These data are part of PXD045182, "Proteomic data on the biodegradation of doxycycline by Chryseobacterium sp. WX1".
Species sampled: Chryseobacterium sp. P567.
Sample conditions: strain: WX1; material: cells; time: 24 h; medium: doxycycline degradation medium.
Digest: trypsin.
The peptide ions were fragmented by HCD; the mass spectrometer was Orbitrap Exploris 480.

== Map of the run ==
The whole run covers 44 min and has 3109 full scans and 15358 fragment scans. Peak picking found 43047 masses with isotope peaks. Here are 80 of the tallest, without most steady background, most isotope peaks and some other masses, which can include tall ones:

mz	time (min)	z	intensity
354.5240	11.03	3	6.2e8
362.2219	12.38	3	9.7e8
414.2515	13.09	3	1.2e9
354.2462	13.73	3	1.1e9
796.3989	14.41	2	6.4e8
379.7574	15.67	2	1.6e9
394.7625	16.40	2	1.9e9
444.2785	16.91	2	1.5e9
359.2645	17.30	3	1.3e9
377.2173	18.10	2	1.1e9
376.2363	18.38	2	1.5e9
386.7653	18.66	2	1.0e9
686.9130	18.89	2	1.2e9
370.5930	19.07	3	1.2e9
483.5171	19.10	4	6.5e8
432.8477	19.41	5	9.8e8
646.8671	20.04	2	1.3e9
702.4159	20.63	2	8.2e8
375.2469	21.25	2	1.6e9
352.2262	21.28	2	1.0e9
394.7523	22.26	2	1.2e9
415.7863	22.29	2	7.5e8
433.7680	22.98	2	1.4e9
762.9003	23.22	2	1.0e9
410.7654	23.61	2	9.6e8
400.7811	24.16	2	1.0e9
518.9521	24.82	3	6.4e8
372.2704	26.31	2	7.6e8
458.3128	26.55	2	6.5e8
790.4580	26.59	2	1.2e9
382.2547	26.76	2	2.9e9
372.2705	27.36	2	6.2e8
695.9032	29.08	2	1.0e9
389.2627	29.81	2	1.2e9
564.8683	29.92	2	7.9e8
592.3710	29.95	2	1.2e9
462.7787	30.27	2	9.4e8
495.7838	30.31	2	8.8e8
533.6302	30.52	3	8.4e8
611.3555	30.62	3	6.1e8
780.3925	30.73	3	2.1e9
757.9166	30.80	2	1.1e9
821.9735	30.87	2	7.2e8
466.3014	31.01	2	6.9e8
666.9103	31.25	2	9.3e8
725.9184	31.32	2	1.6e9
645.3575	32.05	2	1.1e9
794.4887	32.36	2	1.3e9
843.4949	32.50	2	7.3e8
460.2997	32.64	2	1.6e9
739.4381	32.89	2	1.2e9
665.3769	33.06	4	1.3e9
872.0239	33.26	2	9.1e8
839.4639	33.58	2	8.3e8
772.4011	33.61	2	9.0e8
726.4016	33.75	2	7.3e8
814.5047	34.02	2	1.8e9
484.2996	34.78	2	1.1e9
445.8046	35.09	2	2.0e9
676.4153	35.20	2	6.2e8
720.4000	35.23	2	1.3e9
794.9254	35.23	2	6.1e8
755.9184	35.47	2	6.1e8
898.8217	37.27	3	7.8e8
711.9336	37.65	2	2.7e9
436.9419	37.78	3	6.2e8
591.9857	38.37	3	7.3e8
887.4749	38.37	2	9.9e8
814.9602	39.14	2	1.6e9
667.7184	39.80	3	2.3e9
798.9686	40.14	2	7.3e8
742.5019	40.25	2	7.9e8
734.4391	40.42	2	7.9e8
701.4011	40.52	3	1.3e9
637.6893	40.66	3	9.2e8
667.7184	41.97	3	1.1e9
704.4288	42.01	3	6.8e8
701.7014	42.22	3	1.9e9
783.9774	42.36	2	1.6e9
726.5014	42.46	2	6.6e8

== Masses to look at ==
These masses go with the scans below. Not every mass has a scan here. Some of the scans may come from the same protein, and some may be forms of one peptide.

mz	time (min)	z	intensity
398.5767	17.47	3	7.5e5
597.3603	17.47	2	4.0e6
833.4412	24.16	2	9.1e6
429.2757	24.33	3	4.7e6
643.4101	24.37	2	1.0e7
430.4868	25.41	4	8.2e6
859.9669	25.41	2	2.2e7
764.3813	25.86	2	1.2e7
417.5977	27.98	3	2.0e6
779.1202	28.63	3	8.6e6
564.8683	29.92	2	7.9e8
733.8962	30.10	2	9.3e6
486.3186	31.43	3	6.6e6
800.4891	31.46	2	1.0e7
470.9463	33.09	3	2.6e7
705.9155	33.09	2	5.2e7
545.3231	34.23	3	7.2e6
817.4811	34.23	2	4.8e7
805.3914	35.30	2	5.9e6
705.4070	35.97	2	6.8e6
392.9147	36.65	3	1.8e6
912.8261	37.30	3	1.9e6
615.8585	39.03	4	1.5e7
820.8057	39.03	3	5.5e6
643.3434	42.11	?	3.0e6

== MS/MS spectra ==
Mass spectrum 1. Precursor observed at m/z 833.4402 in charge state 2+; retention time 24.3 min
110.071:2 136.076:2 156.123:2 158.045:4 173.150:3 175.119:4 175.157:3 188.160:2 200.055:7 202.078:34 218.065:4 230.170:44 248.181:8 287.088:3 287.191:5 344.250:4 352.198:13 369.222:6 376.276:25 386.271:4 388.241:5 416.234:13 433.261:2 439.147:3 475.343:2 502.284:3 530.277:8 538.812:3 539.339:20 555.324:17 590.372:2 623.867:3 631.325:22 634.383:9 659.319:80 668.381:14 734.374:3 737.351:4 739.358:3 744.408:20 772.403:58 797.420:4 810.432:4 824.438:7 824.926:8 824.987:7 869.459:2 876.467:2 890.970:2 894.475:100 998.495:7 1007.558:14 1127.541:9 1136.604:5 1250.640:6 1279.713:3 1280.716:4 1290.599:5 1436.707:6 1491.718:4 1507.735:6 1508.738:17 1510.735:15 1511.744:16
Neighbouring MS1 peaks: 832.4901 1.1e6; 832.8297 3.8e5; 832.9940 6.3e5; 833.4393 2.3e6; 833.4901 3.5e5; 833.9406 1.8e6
Proposed sequence: [+229.1629]-GENEIPEEYK[+229.1629] - 99%
Peak labels:
immonium Y 136.08
tag ion 230.17
b_1+ 287.19
y_1+ 376.28
a_2+ 388.24
b_2+ 416.23
a_3+ 502.28
b_3+ 530.28
y_2+ 539.34
a_4+ 631.33
b_4+ 659.32
y_3+ 668.38
a_5+ 744.41
b_5+ 772.40
y_4+ 797.42
precursor-H2O++ 824.44
precursor-NH3++ 824.93
b_6+ 869.46
y_5-H2O+ 876.47
y_5+ 894.48
b_7+ 998.50
y_6+ 1007.56
b_8+ 1127.54
y_7+ 1136.60
y_8+ 1250.64
b_9+ 1290.60

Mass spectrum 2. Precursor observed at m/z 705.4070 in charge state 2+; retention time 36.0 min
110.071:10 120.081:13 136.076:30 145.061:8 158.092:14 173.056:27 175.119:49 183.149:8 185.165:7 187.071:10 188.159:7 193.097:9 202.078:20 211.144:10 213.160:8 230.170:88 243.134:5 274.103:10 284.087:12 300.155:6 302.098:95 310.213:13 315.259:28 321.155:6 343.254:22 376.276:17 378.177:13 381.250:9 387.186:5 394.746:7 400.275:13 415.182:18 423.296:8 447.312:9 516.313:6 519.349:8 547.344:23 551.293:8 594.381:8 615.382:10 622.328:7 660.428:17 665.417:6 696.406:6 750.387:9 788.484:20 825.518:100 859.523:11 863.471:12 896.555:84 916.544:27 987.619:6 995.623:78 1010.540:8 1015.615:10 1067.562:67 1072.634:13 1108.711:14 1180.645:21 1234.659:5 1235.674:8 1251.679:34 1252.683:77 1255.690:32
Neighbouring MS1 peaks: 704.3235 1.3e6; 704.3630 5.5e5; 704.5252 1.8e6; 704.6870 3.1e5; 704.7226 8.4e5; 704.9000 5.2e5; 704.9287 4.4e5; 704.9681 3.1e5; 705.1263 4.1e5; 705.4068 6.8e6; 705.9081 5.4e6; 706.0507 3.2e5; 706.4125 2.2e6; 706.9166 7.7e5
Proposed sequence: DGEIVAPIVIVER - 90%
Peak labels:
a_2+ 145.06
y_1-NH3+ 158.09
b_2+ 173.06
y_1+ 175.12
a_3+ 274.10
b_3-H2O+ 284.09
int(GEI) 300.16
b_3+ 302.10
int(PIV) 310.21
int(IVAP) 381.25
a_4+ 387.19
b_4+ 415.18
int(PIVI) 423.30
y_4+ 516.31
y_5+ 615.38
y_7+ 825.52
y_8+ 896.56
y_9+ 995.62
y_10+ 1108.71

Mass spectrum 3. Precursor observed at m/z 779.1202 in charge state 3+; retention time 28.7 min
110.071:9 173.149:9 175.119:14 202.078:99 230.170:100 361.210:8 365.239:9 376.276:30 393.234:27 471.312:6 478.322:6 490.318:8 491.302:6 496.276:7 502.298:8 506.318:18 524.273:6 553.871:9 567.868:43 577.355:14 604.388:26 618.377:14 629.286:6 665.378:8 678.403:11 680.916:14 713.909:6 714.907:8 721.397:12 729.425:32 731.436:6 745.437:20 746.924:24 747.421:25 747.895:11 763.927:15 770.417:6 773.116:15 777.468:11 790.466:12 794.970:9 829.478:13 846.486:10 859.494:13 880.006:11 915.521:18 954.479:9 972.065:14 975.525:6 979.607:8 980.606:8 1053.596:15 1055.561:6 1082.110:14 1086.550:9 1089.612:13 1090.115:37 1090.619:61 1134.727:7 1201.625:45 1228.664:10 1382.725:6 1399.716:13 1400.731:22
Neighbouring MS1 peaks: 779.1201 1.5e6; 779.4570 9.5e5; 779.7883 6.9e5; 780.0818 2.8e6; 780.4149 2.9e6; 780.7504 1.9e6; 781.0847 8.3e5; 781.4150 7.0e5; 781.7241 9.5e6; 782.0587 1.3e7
Proposed sequence: [+229.1629]-YIATVK[+229.1629]PEEVEQNK[+229.1629] - 99%
Peak labels:
tag ion 230.17
a_1+ 365.24
y_1+ 376.28
b_1+ 393.23
a_2+ 478.32
y_2+ 490.32
b_2+ 506.32
b_6++ 567.87
b_3+ 577.36
y_3+ 618.38
b_4+ 678.40
b_8++ 680.92
b_9++ 745.44
y_4+ 747.42
precursor-H2O+++ 773.12
b_5+ 777.47
b_10++ 794.97
y_10++ 829.48
y_5+ 846.49
b_11++ 859.49
y_11++ 880.01
y_12++ 915.52
y_13++ 972.07
y_6+ 975.53
b_6+ 1134.73
y_8+ 1201.63

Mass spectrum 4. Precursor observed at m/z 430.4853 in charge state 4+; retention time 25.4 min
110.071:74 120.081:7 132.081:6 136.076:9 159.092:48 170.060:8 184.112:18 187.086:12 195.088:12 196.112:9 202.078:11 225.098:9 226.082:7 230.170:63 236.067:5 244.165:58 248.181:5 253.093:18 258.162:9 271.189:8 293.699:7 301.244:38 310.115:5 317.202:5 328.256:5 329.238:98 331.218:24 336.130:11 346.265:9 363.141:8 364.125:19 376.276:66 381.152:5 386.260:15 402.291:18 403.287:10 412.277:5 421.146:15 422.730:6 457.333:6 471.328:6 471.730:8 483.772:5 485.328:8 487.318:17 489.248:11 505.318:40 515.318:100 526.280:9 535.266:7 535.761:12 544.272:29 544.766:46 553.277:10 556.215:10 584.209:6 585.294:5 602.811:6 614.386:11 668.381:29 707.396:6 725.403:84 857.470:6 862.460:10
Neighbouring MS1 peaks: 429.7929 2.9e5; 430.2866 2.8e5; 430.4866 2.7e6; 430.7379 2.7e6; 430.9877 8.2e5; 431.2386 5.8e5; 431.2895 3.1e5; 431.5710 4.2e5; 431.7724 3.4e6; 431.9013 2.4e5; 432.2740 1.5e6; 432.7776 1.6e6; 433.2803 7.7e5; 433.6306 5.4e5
Proposed sequence: [+229.1629]-VWVQDHGYEK[+229.1629] - 99%
Peak labels:
immonium H 110.07
immonium Y 136.08
immonium W 159.09
int(HG) 195.09
int(DH-CO) 225.10
tag ion 230.17
int(DH) 253.09
a_1+ 301.24
int(DHG) 310.12
b_1+ 329.24
y_1+ 376.28
int(QDH) 381.15
y_5-H2O++ 422.73
a_2+ 487.32
y_6++ 489.25
y_2+ 505.32
b_2+ 515.32
b_7++ 526.28
y_7-H2O++ 544.27
y_7-NH3++ 544.77
y_7++ 553.28
y_8++ 602.81
b_3+ 614.39
y_3+ 668.38
y_4-H2O+ 707.40
y_4+ 725.40
b_5+ 857.47
y_5+ 862.46

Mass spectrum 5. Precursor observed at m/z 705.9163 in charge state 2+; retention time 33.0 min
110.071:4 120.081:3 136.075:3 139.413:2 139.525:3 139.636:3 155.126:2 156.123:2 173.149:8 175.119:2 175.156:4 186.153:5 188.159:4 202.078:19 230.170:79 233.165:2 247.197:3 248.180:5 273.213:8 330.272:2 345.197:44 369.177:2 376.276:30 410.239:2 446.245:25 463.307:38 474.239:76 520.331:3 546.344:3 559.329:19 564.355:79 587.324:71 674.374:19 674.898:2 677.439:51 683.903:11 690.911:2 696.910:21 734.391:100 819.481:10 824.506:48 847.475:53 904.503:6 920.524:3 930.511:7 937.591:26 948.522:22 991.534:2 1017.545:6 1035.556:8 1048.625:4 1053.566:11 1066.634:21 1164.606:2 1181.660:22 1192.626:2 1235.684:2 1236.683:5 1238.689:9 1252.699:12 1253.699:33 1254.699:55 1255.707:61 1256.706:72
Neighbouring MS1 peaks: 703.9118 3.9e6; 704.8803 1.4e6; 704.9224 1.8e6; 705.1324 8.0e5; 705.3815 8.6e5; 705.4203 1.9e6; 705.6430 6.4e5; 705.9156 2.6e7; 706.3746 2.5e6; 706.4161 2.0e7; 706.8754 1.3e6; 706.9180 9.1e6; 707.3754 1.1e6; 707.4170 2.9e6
Proposed sequence: [+229.1629]-DELFITSK[+229.1629] - 99%
Peak labels:
immonium F 120.08
tag ion 230.17
b_1+ 345.20
y_1+ 376.28
a_2+ 446.25
y_2+ 463.31
b_2+ 474.24
y_3-H2O+ 546.34
a_3+ 559.33
y_3+ 564.36
b_3+ 587.32
y_4+ 677.44
precursor-H2O++ 696.91
b_4+ 734.39
a_5+ 819.48
y_5+ 824.51
b_5+ 847.48
a_6+ 920.52
b_6-H2O+ 930.51
y_6+ 937.59
b_6+ 948.52
b_7-H2O+ 1017.55
b_7+ 1035.56
y_7-H2O+ 1048.63
y_7+ 1066.63

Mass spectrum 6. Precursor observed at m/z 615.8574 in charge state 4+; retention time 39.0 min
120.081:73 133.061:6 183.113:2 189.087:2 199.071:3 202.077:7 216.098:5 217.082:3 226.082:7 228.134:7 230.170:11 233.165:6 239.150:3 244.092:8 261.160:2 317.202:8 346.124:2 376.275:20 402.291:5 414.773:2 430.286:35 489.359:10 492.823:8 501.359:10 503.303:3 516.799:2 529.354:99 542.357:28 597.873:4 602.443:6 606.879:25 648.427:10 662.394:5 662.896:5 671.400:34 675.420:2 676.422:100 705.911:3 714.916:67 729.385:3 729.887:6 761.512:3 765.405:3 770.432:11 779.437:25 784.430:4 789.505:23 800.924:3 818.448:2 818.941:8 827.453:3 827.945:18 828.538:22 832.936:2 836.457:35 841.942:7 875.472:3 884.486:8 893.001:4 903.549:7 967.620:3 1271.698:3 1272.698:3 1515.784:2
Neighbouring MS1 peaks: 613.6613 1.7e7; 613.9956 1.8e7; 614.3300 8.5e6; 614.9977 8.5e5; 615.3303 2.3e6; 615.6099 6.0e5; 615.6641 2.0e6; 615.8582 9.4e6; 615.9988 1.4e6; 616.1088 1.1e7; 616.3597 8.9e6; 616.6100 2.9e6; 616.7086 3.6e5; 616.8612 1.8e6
Proposed sequence: [+229.1629]-SLVFLNESEEVRPELIK[+229.1629] - 99%
Peak labels:
immonium F 120.08
int(ES-CO) 189.09
int(ES-H2O) 199.07
int(NE-CO) 216.10
int(ES) 217.08
int(NE-H2O) 226.08
int(LN) 228.13
tag ion 230.17
int(FL-CO) 233.17
int(NE) 244.09
int(FL) 261.16
b_1+ 317.20
int(ESE) 346.12
y_1+ 376.28
a_2+ 402.29
y_5++ 414.77
b_2+ 430.29
y_2+ 489.36
y_6++ 492.82
a_3+ 501.36
b_3+ 529.35
y_7++ 542.36
y_8-H2O++ 597.87
y_3+ 602.44
y_8++ 606.88
a_4+ 648.43
y_9-H2O++ 662.39
y_9-H2O++ iso1 662.90
y_9++ 671.40
b_4+ 676.42
y_10-H2O++ 705.91
y_10++ 714.92
a_5+ 761.51
y_11-H2O++ 770.43
y_11++ 779.44
b_5+ 789.51
y_12-H2O++ 827.45
y_12-NH3++ 827.95
y_5+ 828.54
y_12++ 836.46
y_13-NH3++ 884.49
y_13++ 893.00
b_6+ 903.55
y_6-NH3+ 967.62

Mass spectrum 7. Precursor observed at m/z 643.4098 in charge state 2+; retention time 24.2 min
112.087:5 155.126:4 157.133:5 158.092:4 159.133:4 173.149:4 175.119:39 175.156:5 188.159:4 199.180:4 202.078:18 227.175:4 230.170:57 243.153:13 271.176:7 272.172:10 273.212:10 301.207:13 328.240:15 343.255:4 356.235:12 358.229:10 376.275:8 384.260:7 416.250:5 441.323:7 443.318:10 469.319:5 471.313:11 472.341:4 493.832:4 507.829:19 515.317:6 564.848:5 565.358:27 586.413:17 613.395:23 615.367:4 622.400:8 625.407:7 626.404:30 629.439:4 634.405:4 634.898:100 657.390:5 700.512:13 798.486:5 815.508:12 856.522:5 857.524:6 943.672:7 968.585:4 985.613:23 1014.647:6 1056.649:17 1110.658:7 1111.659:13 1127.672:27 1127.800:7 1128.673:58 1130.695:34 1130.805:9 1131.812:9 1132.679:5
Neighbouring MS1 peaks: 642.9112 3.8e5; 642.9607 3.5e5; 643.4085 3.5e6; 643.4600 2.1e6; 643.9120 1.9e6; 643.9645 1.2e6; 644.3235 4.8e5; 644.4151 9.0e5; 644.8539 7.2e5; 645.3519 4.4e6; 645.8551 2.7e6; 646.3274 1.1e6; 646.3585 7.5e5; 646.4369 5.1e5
Proposed sequence: [+229.1629]-AGIWK[+229.1629]PR - 98%
Peak labels:
immonium R-NH3 112.09
y_1-NH3+ 158.09
y_1+ 175.12
tag ion 230.17
y_2+ 272.17
a_1+ 273.21
b_1+ 301.21
b_2+ 358.23
a_3+ 443.32
b_3+ 471.31
b_5++ 507.83
precursor-H2O++ 634.41
precursor-NH3++ 634.90
b_4+ 657.39
y_4-NH3+ 798.49
y_4+ 815.51
y_6-NH3+ 968.59
y_6+ 985.61
b_5+ 1014.65

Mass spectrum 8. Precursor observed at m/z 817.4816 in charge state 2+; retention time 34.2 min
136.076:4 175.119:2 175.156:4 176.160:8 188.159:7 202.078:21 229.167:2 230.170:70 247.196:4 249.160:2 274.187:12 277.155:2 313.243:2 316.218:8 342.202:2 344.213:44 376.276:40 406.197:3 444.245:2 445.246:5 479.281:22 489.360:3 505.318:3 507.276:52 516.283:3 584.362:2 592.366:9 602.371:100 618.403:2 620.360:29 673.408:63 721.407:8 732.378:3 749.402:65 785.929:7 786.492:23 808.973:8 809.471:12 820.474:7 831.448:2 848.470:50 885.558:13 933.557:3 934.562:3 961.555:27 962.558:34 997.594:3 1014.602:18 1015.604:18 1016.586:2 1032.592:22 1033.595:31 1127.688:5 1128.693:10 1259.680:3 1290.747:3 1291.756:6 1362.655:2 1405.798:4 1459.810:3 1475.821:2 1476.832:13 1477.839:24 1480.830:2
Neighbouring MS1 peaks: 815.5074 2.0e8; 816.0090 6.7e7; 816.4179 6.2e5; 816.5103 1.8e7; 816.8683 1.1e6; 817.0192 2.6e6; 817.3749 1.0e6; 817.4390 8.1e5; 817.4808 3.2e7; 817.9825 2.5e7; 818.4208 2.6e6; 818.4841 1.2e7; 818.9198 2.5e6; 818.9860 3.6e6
Proposed sequence: [+229.1629]-NYIEVIAPEK[+229.1629] - 99%
Peak labels:
immonium Y 136.08
tag ion 230.17
int(YI-CO) 249.16
int(YI) 277.16
a_1+ 316.22
int(IEV) 342.20
b_1+ 344.21
y_1+ 376.28
int(YIE) 406.20
a_2+ 479.28
y_2+ 505.32
b_2+ 507.28
y_3-H2O+ 584.36
a_3+ 592.37
y_3+ 602.37
b_3+ 620.36
y_4+ 673.41
a_4+ 721.41
b_4-NH3+ 732.38
b_4+ 749.40
y_5+ 786.49
precursor-NH3++ 808.97
precursor-NH3++ iso1 809.47
a_5+ 820.47
b_5-NH3+ 831.45
b_5+ 848.47
y_6+ 885.56
a_6+ 933.56
a_6+ iso1 934.56
b_6+ 961.56
y_7+ 1014.60
y_7+ iso1 1015.60
b_7+ 1032.59
y_8+ 1127.69
y_9+ 1290.75

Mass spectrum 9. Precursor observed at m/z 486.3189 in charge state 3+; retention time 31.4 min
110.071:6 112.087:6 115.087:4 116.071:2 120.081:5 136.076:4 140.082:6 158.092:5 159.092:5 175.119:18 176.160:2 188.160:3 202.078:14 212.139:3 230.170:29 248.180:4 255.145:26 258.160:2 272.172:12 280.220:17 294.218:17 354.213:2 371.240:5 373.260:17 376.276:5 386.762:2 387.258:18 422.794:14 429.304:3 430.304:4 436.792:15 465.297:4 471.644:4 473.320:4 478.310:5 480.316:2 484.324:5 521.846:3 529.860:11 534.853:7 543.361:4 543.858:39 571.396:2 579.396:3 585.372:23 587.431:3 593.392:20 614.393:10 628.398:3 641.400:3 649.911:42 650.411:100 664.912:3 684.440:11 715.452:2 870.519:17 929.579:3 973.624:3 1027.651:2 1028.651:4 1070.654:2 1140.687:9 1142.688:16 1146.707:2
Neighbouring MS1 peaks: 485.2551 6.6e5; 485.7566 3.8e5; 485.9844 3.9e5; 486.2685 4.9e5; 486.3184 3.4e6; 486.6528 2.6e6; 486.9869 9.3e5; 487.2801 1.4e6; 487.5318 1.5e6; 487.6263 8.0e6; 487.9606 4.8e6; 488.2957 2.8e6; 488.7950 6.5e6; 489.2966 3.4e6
Proposed sequence: [+229.1629]-K[+229.1629]WVTIVPR - 99%
Peak labels:
immonium R-NH3 112.09
y_1-NH3+ 158.09
immonium W 159.09
y_1+ 175.12
tag ion 230.17
y_2-NH3+ 255.15
y_2+ 272.17
b_1++ 294.22
y_3-NH3+ 354.21
y_3+ 371.24
b_2++ 387.26
b_3++ 436.79
b_4-H2O++ 478.31
precursor-H2O+++ 480.32
y_4+ 484.32
b_5-H2O++ 534.85
b_5++ 543.86
y_5+ 585.37
b_1+ 587.43
b_6++ 593.39
y_6+ 684.44
y_7+ 870.52
b_4+ 973.62

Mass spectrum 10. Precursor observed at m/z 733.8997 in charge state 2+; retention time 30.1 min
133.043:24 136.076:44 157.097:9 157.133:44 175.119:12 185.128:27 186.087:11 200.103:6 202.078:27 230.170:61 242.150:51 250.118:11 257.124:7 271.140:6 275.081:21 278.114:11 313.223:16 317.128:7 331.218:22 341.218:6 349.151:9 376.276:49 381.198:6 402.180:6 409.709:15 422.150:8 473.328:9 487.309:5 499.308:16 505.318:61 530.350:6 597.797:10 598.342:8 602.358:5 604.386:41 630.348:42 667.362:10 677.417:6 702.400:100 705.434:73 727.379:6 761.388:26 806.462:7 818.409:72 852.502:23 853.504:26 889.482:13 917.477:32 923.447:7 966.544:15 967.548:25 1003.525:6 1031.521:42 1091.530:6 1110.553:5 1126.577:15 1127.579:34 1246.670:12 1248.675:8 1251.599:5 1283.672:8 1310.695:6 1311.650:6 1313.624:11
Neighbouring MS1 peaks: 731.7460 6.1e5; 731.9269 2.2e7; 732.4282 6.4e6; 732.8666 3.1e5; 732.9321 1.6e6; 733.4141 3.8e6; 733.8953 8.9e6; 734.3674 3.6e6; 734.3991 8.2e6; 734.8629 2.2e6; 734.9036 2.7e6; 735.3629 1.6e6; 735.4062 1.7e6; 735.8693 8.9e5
Proposed sequence: AIGVC[+57.0215]NFTVEK[+229.1629] - 99%
Peak labels:
immonium C(cam) 133.04
a_2+ 157.13
b_2+ 185.13
tag ion 230.17
b_3+ 242.15
a_4+ 313.22
int(GVC[+57.0215]) 317.13
b_4+ 341.22
y_1+ 376.28
int(C[+57.0215]NF) 422.15
y_2-H2O+ 487.31
y_2+ 505.32
y_3+ 604.39
y_4+ 705.43
y_5+ 852.50
y_6+ 966.54
y_7+ 1126.58

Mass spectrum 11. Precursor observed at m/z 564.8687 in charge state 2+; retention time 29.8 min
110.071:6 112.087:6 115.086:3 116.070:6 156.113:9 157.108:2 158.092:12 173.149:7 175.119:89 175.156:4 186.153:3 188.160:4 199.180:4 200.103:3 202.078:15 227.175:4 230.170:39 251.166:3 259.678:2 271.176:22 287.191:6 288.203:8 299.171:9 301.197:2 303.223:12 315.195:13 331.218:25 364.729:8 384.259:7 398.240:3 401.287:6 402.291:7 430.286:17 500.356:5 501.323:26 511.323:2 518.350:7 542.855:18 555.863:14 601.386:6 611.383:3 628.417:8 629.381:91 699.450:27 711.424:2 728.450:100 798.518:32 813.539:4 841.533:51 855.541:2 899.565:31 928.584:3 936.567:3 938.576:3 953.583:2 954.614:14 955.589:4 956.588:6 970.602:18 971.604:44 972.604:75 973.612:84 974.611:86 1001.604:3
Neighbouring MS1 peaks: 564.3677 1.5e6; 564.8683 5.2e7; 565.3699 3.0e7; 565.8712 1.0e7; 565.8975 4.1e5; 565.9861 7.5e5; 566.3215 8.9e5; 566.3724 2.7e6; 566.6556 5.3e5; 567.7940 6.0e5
Proposed sequence: [+229.1629]-TVAQVILR - 99%
Peak labels:
immonium R-NH3 112.09
y_1-H2O+ 157.11
y_1-NH3+ 158.09
y_1+ 175.12
int(IL-CO) 199.18
int(AQ) 200.10
int(IL) 227.18
tag ion 230.17
y_2-NH3+ 271.18
y_2+ 288.20
int(VAQ) 299.17
a_1+ 303.22
b_1+ 331.22
y_3-NH3+ 384.26
int(VAQV) 398.24
y_3+ 401.29
a_2+ 402.29
b_2+ 430.29
y_4+ 500.36
b_3+ 501.32
precursor-H2O++ 555.86
a_4+ 601.39
y_5+ 628.42
b_4+ 629.38
y_6+ 699.45
b_5-NH3+ 711.42
b_5+ 728.45
y_7+ 798.52
a_6+ 813.54
b_6+ 841.53
b_7+ 954.61

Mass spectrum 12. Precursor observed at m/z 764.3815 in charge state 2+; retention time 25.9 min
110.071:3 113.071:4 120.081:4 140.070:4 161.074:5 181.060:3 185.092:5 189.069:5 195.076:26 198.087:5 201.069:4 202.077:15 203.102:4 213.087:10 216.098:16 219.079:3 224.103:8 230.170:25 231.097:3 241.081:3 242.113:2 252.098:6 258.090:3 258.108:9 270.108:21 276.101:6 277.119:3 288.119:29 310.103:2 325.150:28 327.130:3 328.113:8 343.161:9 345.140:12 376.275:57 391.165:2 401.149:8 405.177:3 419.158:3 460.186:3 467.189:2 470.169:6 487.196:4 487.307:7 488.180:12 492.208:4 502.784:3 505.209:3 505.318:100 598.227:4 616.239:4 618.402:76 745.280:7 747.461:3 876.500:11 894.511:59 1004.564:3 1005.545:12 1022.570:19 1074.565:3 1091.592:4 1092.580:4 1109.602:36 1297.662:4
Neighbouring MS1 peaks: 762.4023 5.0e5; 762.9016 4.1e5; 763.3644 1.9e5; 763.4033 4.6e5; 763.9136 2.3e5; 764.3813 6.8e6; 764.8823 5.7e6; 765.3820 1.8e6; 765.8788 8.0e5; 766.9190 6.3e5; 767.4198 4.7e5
Proposed sequence: ETGMSQEFIEK[+229.1629] - 99%
Peak labels:
immonium F 120.08
int(GM-CO) 161.07
int(GM) 189.07
int(SQ-H2O) 198.09
int(MS-H2O) 201.07
a_2+ 203.10
b_2-H2O+ 213.09
int(SQ) 216.10
int(MS) 219.08
tag ion 230.17
b_2+ 231.10
int(GMS-H2O) 258.09
int(QE) 258.11
b_3-H2O+ 270.11
int(GMS) 276.10
int(EF) 277.12
b_3+ 288.12
int(SQE-H2O) 327.13
int(SQE) 345.14
y_1+ 376.28
a_4+ 391.17
b_4-H2O+ 401.15
int(QEF) 405.18
b_4+ 419.16
y_2-H2O+ 487.31
b_5-H2O+ 488.18
int(SQEF) 492.21
y_6-H2O++ 502.78
y_2+ 505.32
b_6-H2O+ 616.24
y_3+ 618.40
b_7-H2O+ 745.28
y_4-H2O+ 747.46
y_5-H2O+ 876.50
y_5+ 894.51
y_6-H2O+ 1004.56
y_6-NH3+ 1005.55
y_6+ 1022.57
y_7-H2O+ 1091.59
y_7-NH3+ 1092.58
y_7+ 1109.60
y_9+ 1297.66

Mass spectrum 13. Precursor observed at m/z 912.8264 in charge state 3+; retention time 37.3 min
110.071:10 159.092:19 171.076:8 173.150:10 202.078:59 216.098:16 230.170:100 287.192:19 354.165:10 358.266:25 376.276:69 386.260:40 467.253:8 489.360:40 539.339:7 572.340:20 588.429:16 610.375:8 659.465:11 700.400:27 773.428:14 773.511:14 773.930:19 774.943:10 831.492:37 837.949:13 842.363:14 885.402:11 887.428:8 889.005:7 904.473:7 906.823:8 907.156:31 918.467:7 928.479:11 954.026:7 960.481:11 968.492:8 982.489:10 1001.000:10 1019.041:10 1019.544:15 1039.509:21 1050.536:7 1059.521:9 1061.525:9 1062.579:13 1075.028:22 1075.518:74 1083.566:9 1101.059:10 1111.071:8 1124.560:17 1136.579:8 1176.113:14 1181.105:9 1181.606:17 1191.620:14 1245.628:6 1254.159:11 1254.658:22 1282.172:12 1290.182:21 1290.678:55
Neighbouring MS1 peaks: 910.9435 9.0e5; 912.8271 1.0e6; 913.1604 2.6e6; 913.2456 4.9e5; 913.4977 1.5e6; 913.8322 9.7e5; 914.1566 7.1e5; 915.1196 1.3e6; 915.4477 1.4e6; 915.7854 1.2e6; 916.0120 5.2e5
Proposed sequence: [+229.1629]-GVWQMEDLK[+229.1629]EC[+57.0215]ENAVIK[+229.1629] - 99%
Peak labels:
immonium W 159.09
tag ion 230.17
b_1+ 287.19
a_2+ 358.27
y_1+ 376.28
b_2+ 386.26
y_2+ 489.36
b_3+ 572.34
y_3+ 588.43
y_4+ 659.47
b_4+ 700.40
b_9++ 773.43
y_5+ 773.51
b_9++ iso1 773.93
y_9++ 774.94
y_10++ 831.49
b_10++ 837.95
y_11++ 889.01
precursor-H2O+++ 906.82
precursor-NH3+++ 907.16
b_6+ 960.48
b_12++ 982.49
y_13++ 1019.04
y_13++ iso1 1019.54
b_13++ 1039.51
y_7+ 1062.58
b_14++ 1075.03
b_7+ 1075.52
b_15++ 1124.56
y_15++ 1176.11
b_16++ 1181.11
b_16++ iso1 1181.61
y_8+ 1191.62

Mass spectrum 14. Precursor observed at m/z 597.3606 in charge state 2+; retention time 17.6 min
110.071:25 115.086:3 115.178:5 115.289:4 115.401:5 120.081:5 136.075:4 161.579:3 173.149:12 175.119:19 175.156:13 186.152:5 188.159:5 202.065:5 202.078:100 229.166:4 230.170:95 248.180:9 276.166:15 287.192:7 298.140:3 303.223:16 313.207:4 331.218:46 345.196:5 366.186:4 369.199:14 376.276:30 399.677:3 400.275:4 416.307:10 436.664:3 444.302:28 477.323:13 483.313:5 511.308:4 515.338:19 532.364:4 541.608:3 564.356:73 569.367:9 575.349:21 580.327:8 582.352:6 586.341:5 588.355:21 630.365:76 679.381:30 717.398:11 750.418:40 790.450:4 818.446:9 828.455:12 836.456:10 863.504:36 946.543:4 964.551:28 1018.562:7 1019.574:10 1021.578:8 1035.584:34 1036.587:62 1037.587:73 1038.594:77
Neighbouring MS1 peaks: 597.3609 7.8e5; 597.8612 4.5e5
Proposed sequence: [+229.1629]-TLADSTK[+229.1629] - 99%
Peak labels:
tag ion 230.17
a_1+ 303.22
b_1+ 331.22
y_1+ 376.28
a_2+ 416.31
b_2+ 444.30
y_2+ 477.32
b_3+ 515.34
y_3+ 564.36
precursor-H2O++ 588.36
b_4+ 630.37
y_4+ 679.38
b_5+ 717.40
y_5+ 750.42
a_6+ 790.45
b_6+ 818.45
y_6+ 863.50

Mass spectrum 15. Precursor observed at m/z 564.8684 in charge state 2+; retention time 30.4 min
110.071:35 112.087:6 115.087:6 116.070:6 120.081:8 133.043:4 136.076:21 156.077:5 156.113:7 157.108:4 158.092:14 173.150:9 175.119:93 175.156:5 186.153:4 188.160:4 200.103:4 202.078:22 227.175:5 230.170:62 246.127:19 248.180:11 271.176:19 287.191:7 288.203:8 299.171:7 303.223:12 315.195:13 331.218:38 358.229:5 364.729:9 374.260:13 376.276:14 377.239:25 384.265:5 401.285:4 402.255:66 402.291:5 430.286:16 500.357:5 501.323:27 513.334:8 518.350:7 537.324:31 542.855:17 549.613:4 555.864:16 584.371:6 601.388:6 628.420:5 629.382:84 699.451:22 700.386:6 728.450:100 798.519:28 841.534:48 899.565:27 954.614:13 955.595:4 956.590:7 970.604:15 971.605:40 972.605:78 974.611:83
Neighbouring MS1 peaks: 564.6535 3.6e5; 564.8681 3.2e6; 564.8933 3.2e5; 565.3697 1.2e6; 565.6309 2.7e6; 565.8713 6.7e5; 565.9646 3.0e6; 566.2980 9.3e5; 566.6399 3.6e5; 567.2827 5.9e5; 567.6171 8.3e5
Same precursor as scan 11. Shared peaks include that scan's b_7+, y_1+, y_2+, y_3+, y_4+, y_5+, y_6+ and y_7+.
Proposed sequence: [+229.1629]-TVAQVILR - 99%
Peak labels:
immonium R-NH3 112.09
y_1-H2O+ 157.11
y_1-NH3+ 158.09
y_1+ 175.12
int(AQ) 200.10
int(IL) 227.18
tag ion 230.17
y_2-NH3+ 271.18
y_2+ 288.20
int(VAQ) 299.17
a_1+ 303.22
b_1+ 331.22
y_3-NH3+ 384.27
y_3+ 401.29
a_2+ 402.29
b_2+ 430.29
y_4+ 500.36
b_3+ 501.32
precursor-H2O++ 555.86
a_4+ 601.39
y_5+ 628.42
b_4+ 629.38
y_6+ 699.45
b_5+ 728.45
y_7+ 798.52
b_6+ 841.53
b_7+ 954.61

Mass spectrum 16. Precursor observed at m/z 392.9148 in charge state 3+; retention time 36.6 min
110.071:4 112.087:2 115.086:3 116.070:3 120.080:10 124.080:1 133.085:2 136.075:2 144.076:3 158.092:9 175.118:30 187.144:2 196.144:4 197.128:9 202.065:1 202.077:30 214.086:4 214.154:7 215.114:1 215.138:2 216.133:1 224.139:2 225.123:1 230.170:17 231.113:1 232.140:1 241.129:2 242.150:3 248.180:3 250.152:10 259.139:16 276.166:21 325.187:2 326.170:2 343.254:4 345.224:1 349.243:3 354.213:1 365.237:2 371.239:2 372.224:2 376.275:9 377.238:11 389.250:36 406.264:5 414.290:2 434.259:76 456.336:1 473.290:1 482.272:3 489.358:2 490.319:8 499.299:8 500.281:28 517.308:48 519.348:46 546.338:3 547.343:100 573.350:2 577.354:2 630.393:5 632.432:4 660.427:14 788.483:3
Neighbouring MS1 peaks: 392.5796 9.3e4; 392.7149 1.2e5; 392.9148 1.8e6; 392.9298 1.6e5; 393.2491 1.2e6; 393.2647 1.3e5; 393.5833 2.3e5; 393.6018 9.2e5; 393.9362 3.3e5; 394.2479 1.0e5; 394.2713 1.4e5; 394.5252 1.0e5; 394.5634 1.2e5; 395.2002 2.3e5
Proposed sequence: [+229.1629]-FGLIQITR - 99%
Peak labels:
immonium R-NH3 112.09
immonium F 120.08
y_1-NH3+ 158.09
y_1+ 175.12
int(IT-CO) 187.14
int(IT-H2O) 197.13
int(IQ-CO) 214.15
int(IT) 215.14
tag ion 230.17
int(IQ) 242.15
y_4-H2O++ 250.15
y_2-NH3+ 259.14
y_2+ 276.17
a_1+ 349.24
y_3-H2O+ 371.24
y_3-NH3+ 372.22
b_1+ 377.24
y_3+ 389.25
a_2+ 406.26
b_2+ 434.26
y_4-H2O+ 499.30
y_4-NH3+ 500.28
y_4+ 517.31
a_3+ 519.35
b_3+ 547.34
y_5+ 630.39
a_4+ 632.43
b_4+ 660.43
b_5+ 788.48

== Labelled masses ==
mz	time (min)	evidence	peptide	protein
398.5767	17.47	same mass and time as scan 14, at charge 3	[+229.1629]-TLADSTK[+229.1629]	NADP-dependent glyceraldehyde-3-phosphate dehydrogenase (A0A411DMF2)
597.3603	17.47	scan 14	[+229.1629]-TLADSTK[+229.1629]	NADP-dependent glyceraldehyde-3-phosphate dehydrogenase (A0A411DMF2)
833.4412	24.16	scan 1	[+229.1629]-GENEIPEEYK[+229.1629]	NADP-dependent glyceraldehyde-3-phosphate dehydrogenase (A0A411DMF2)
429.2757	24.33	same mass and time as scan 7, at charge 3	[+229.1629]-AGIWK[+229.1629]PR	chorismate mutase (A0A411DT62)
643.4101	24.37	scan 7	[+229.1629]-AGIWK[+229.1629]PR	chorismate mutase (A0A411DT62)
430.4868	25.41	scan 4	[+229.1629]-VWVQDHGYEK[+229.1629]	Aldo/keto reductase (A0A411DNB4)
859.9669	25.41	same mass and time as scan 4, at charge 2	[+229.1629]-VWVQDHGYEK[+229.1629]	Aldo/keto reductase (A0A411DNB4)
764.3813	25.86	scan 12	ETGMSQEFIEK[+229.1629]	chorismate mutase (A0A411DT62)
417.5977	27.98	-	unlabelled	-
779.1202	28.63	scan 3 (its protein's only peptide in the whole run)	[+229.1629]-YIATVK[+229.1629]PEEVEQNK[+229.1629]	Tetratricopeptide repeat protein (A0AAD1DUA5) (rests on one peptide)
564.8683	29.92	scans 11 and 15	[+229.1629]-TVAQVILR	Aldo/keto reductase (A0A411DNB4)
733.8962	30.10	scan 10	AIGVC[+57.0215]NFTVEK[+229.1629]	Aldo/keto reductase (A0A411DNB4)
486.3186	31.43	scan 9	[+229.1629]-K[+229.1629]WVTIVPR	Ribonuclease E/G (A0A411DN56)
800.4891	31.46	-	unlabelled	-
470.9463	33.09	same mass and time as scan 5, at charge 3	[+229.1629]-DELFITSK[+229.1629]	Aldo/keto reductase (A0A411DNB4)
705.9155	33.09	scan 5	[+229.1629]-DELFITSK[+229.1629]	Aldo/keto reductase (A0A411DNB4)
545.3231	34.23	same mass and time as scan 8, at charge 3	[+229.1629]-NYIEVIAPEK[+229.1629]	Ribonuclease E/G (A0A411DN56)
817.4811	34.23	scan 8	[+229.1629]-NYIEVIAPEK[+229.1629]	Ribonuclease E/G (A0A411DN56)
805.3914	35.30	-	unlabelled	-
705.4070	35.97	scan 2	DGEIVAPIVIVER	Ribonuclease E/G (A0A411DN56)
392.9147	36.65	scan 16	[+229.1629]-FGLIQITR	Ribonuclease E/G (A0A411DN56)
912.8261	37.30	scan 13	[+229.1629]-GVWQMEDLK[+229.1629]EC[+57.0215]ENAVIK[+229.1629]	Aldo/keto reductase (A0A411DNB4)
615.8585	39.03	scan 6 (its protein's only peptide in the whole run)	[+229.1629]-SLVFLNESEEVRPELIK[+229.1629]	Corrinoid adenosyltransferase (A0AAD0YVL4) (rests on one peptide)
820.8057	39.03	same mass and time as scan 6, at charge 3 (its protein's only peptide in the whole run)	[+229.1629]-SLVFLNESEEVRPELIK[+229.1629]	Corrinoid adenosyltransferase (A0AAD0YVL4) (rests on one peptide)
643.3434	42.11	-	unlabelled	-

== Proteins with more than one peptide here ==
- Scans 1 and 14: 2 peptides of NADP-dependent glyceraldehyde-3-phosphate dehydrogenase (EU348_10230, A0A411DMF2, Chryseobacterium indologenes). These scans cover residues 16-25 and 133-139 of its 543 residues.
- Scans 2, 8, 9 and 16: 4 peptides of Ribonuclease E/G (EU348_11650, A0A411DN56, Chryseobacterium indologenes). These scans cover residues 263-272, 406-413, 432-444 and 489-496 of its 519 residues.
- Scans 4, 5, 10, 11, 13 and 15: 5 peptides of Aldo/keto reductase (EU348_11610, A0A411DNB4, Chryseobacterium indologenes). These scans cover residues 26-42, 75-92, 139-149 and 217-224 of its 291 residues.
- Scans 7 and 12: 2 peptides of chorismate mutase (EU348_21155, A0A411DT62, Chryseobacterium indologenes). These scans cover residues 51-57 and 329-339 of its 359 residues.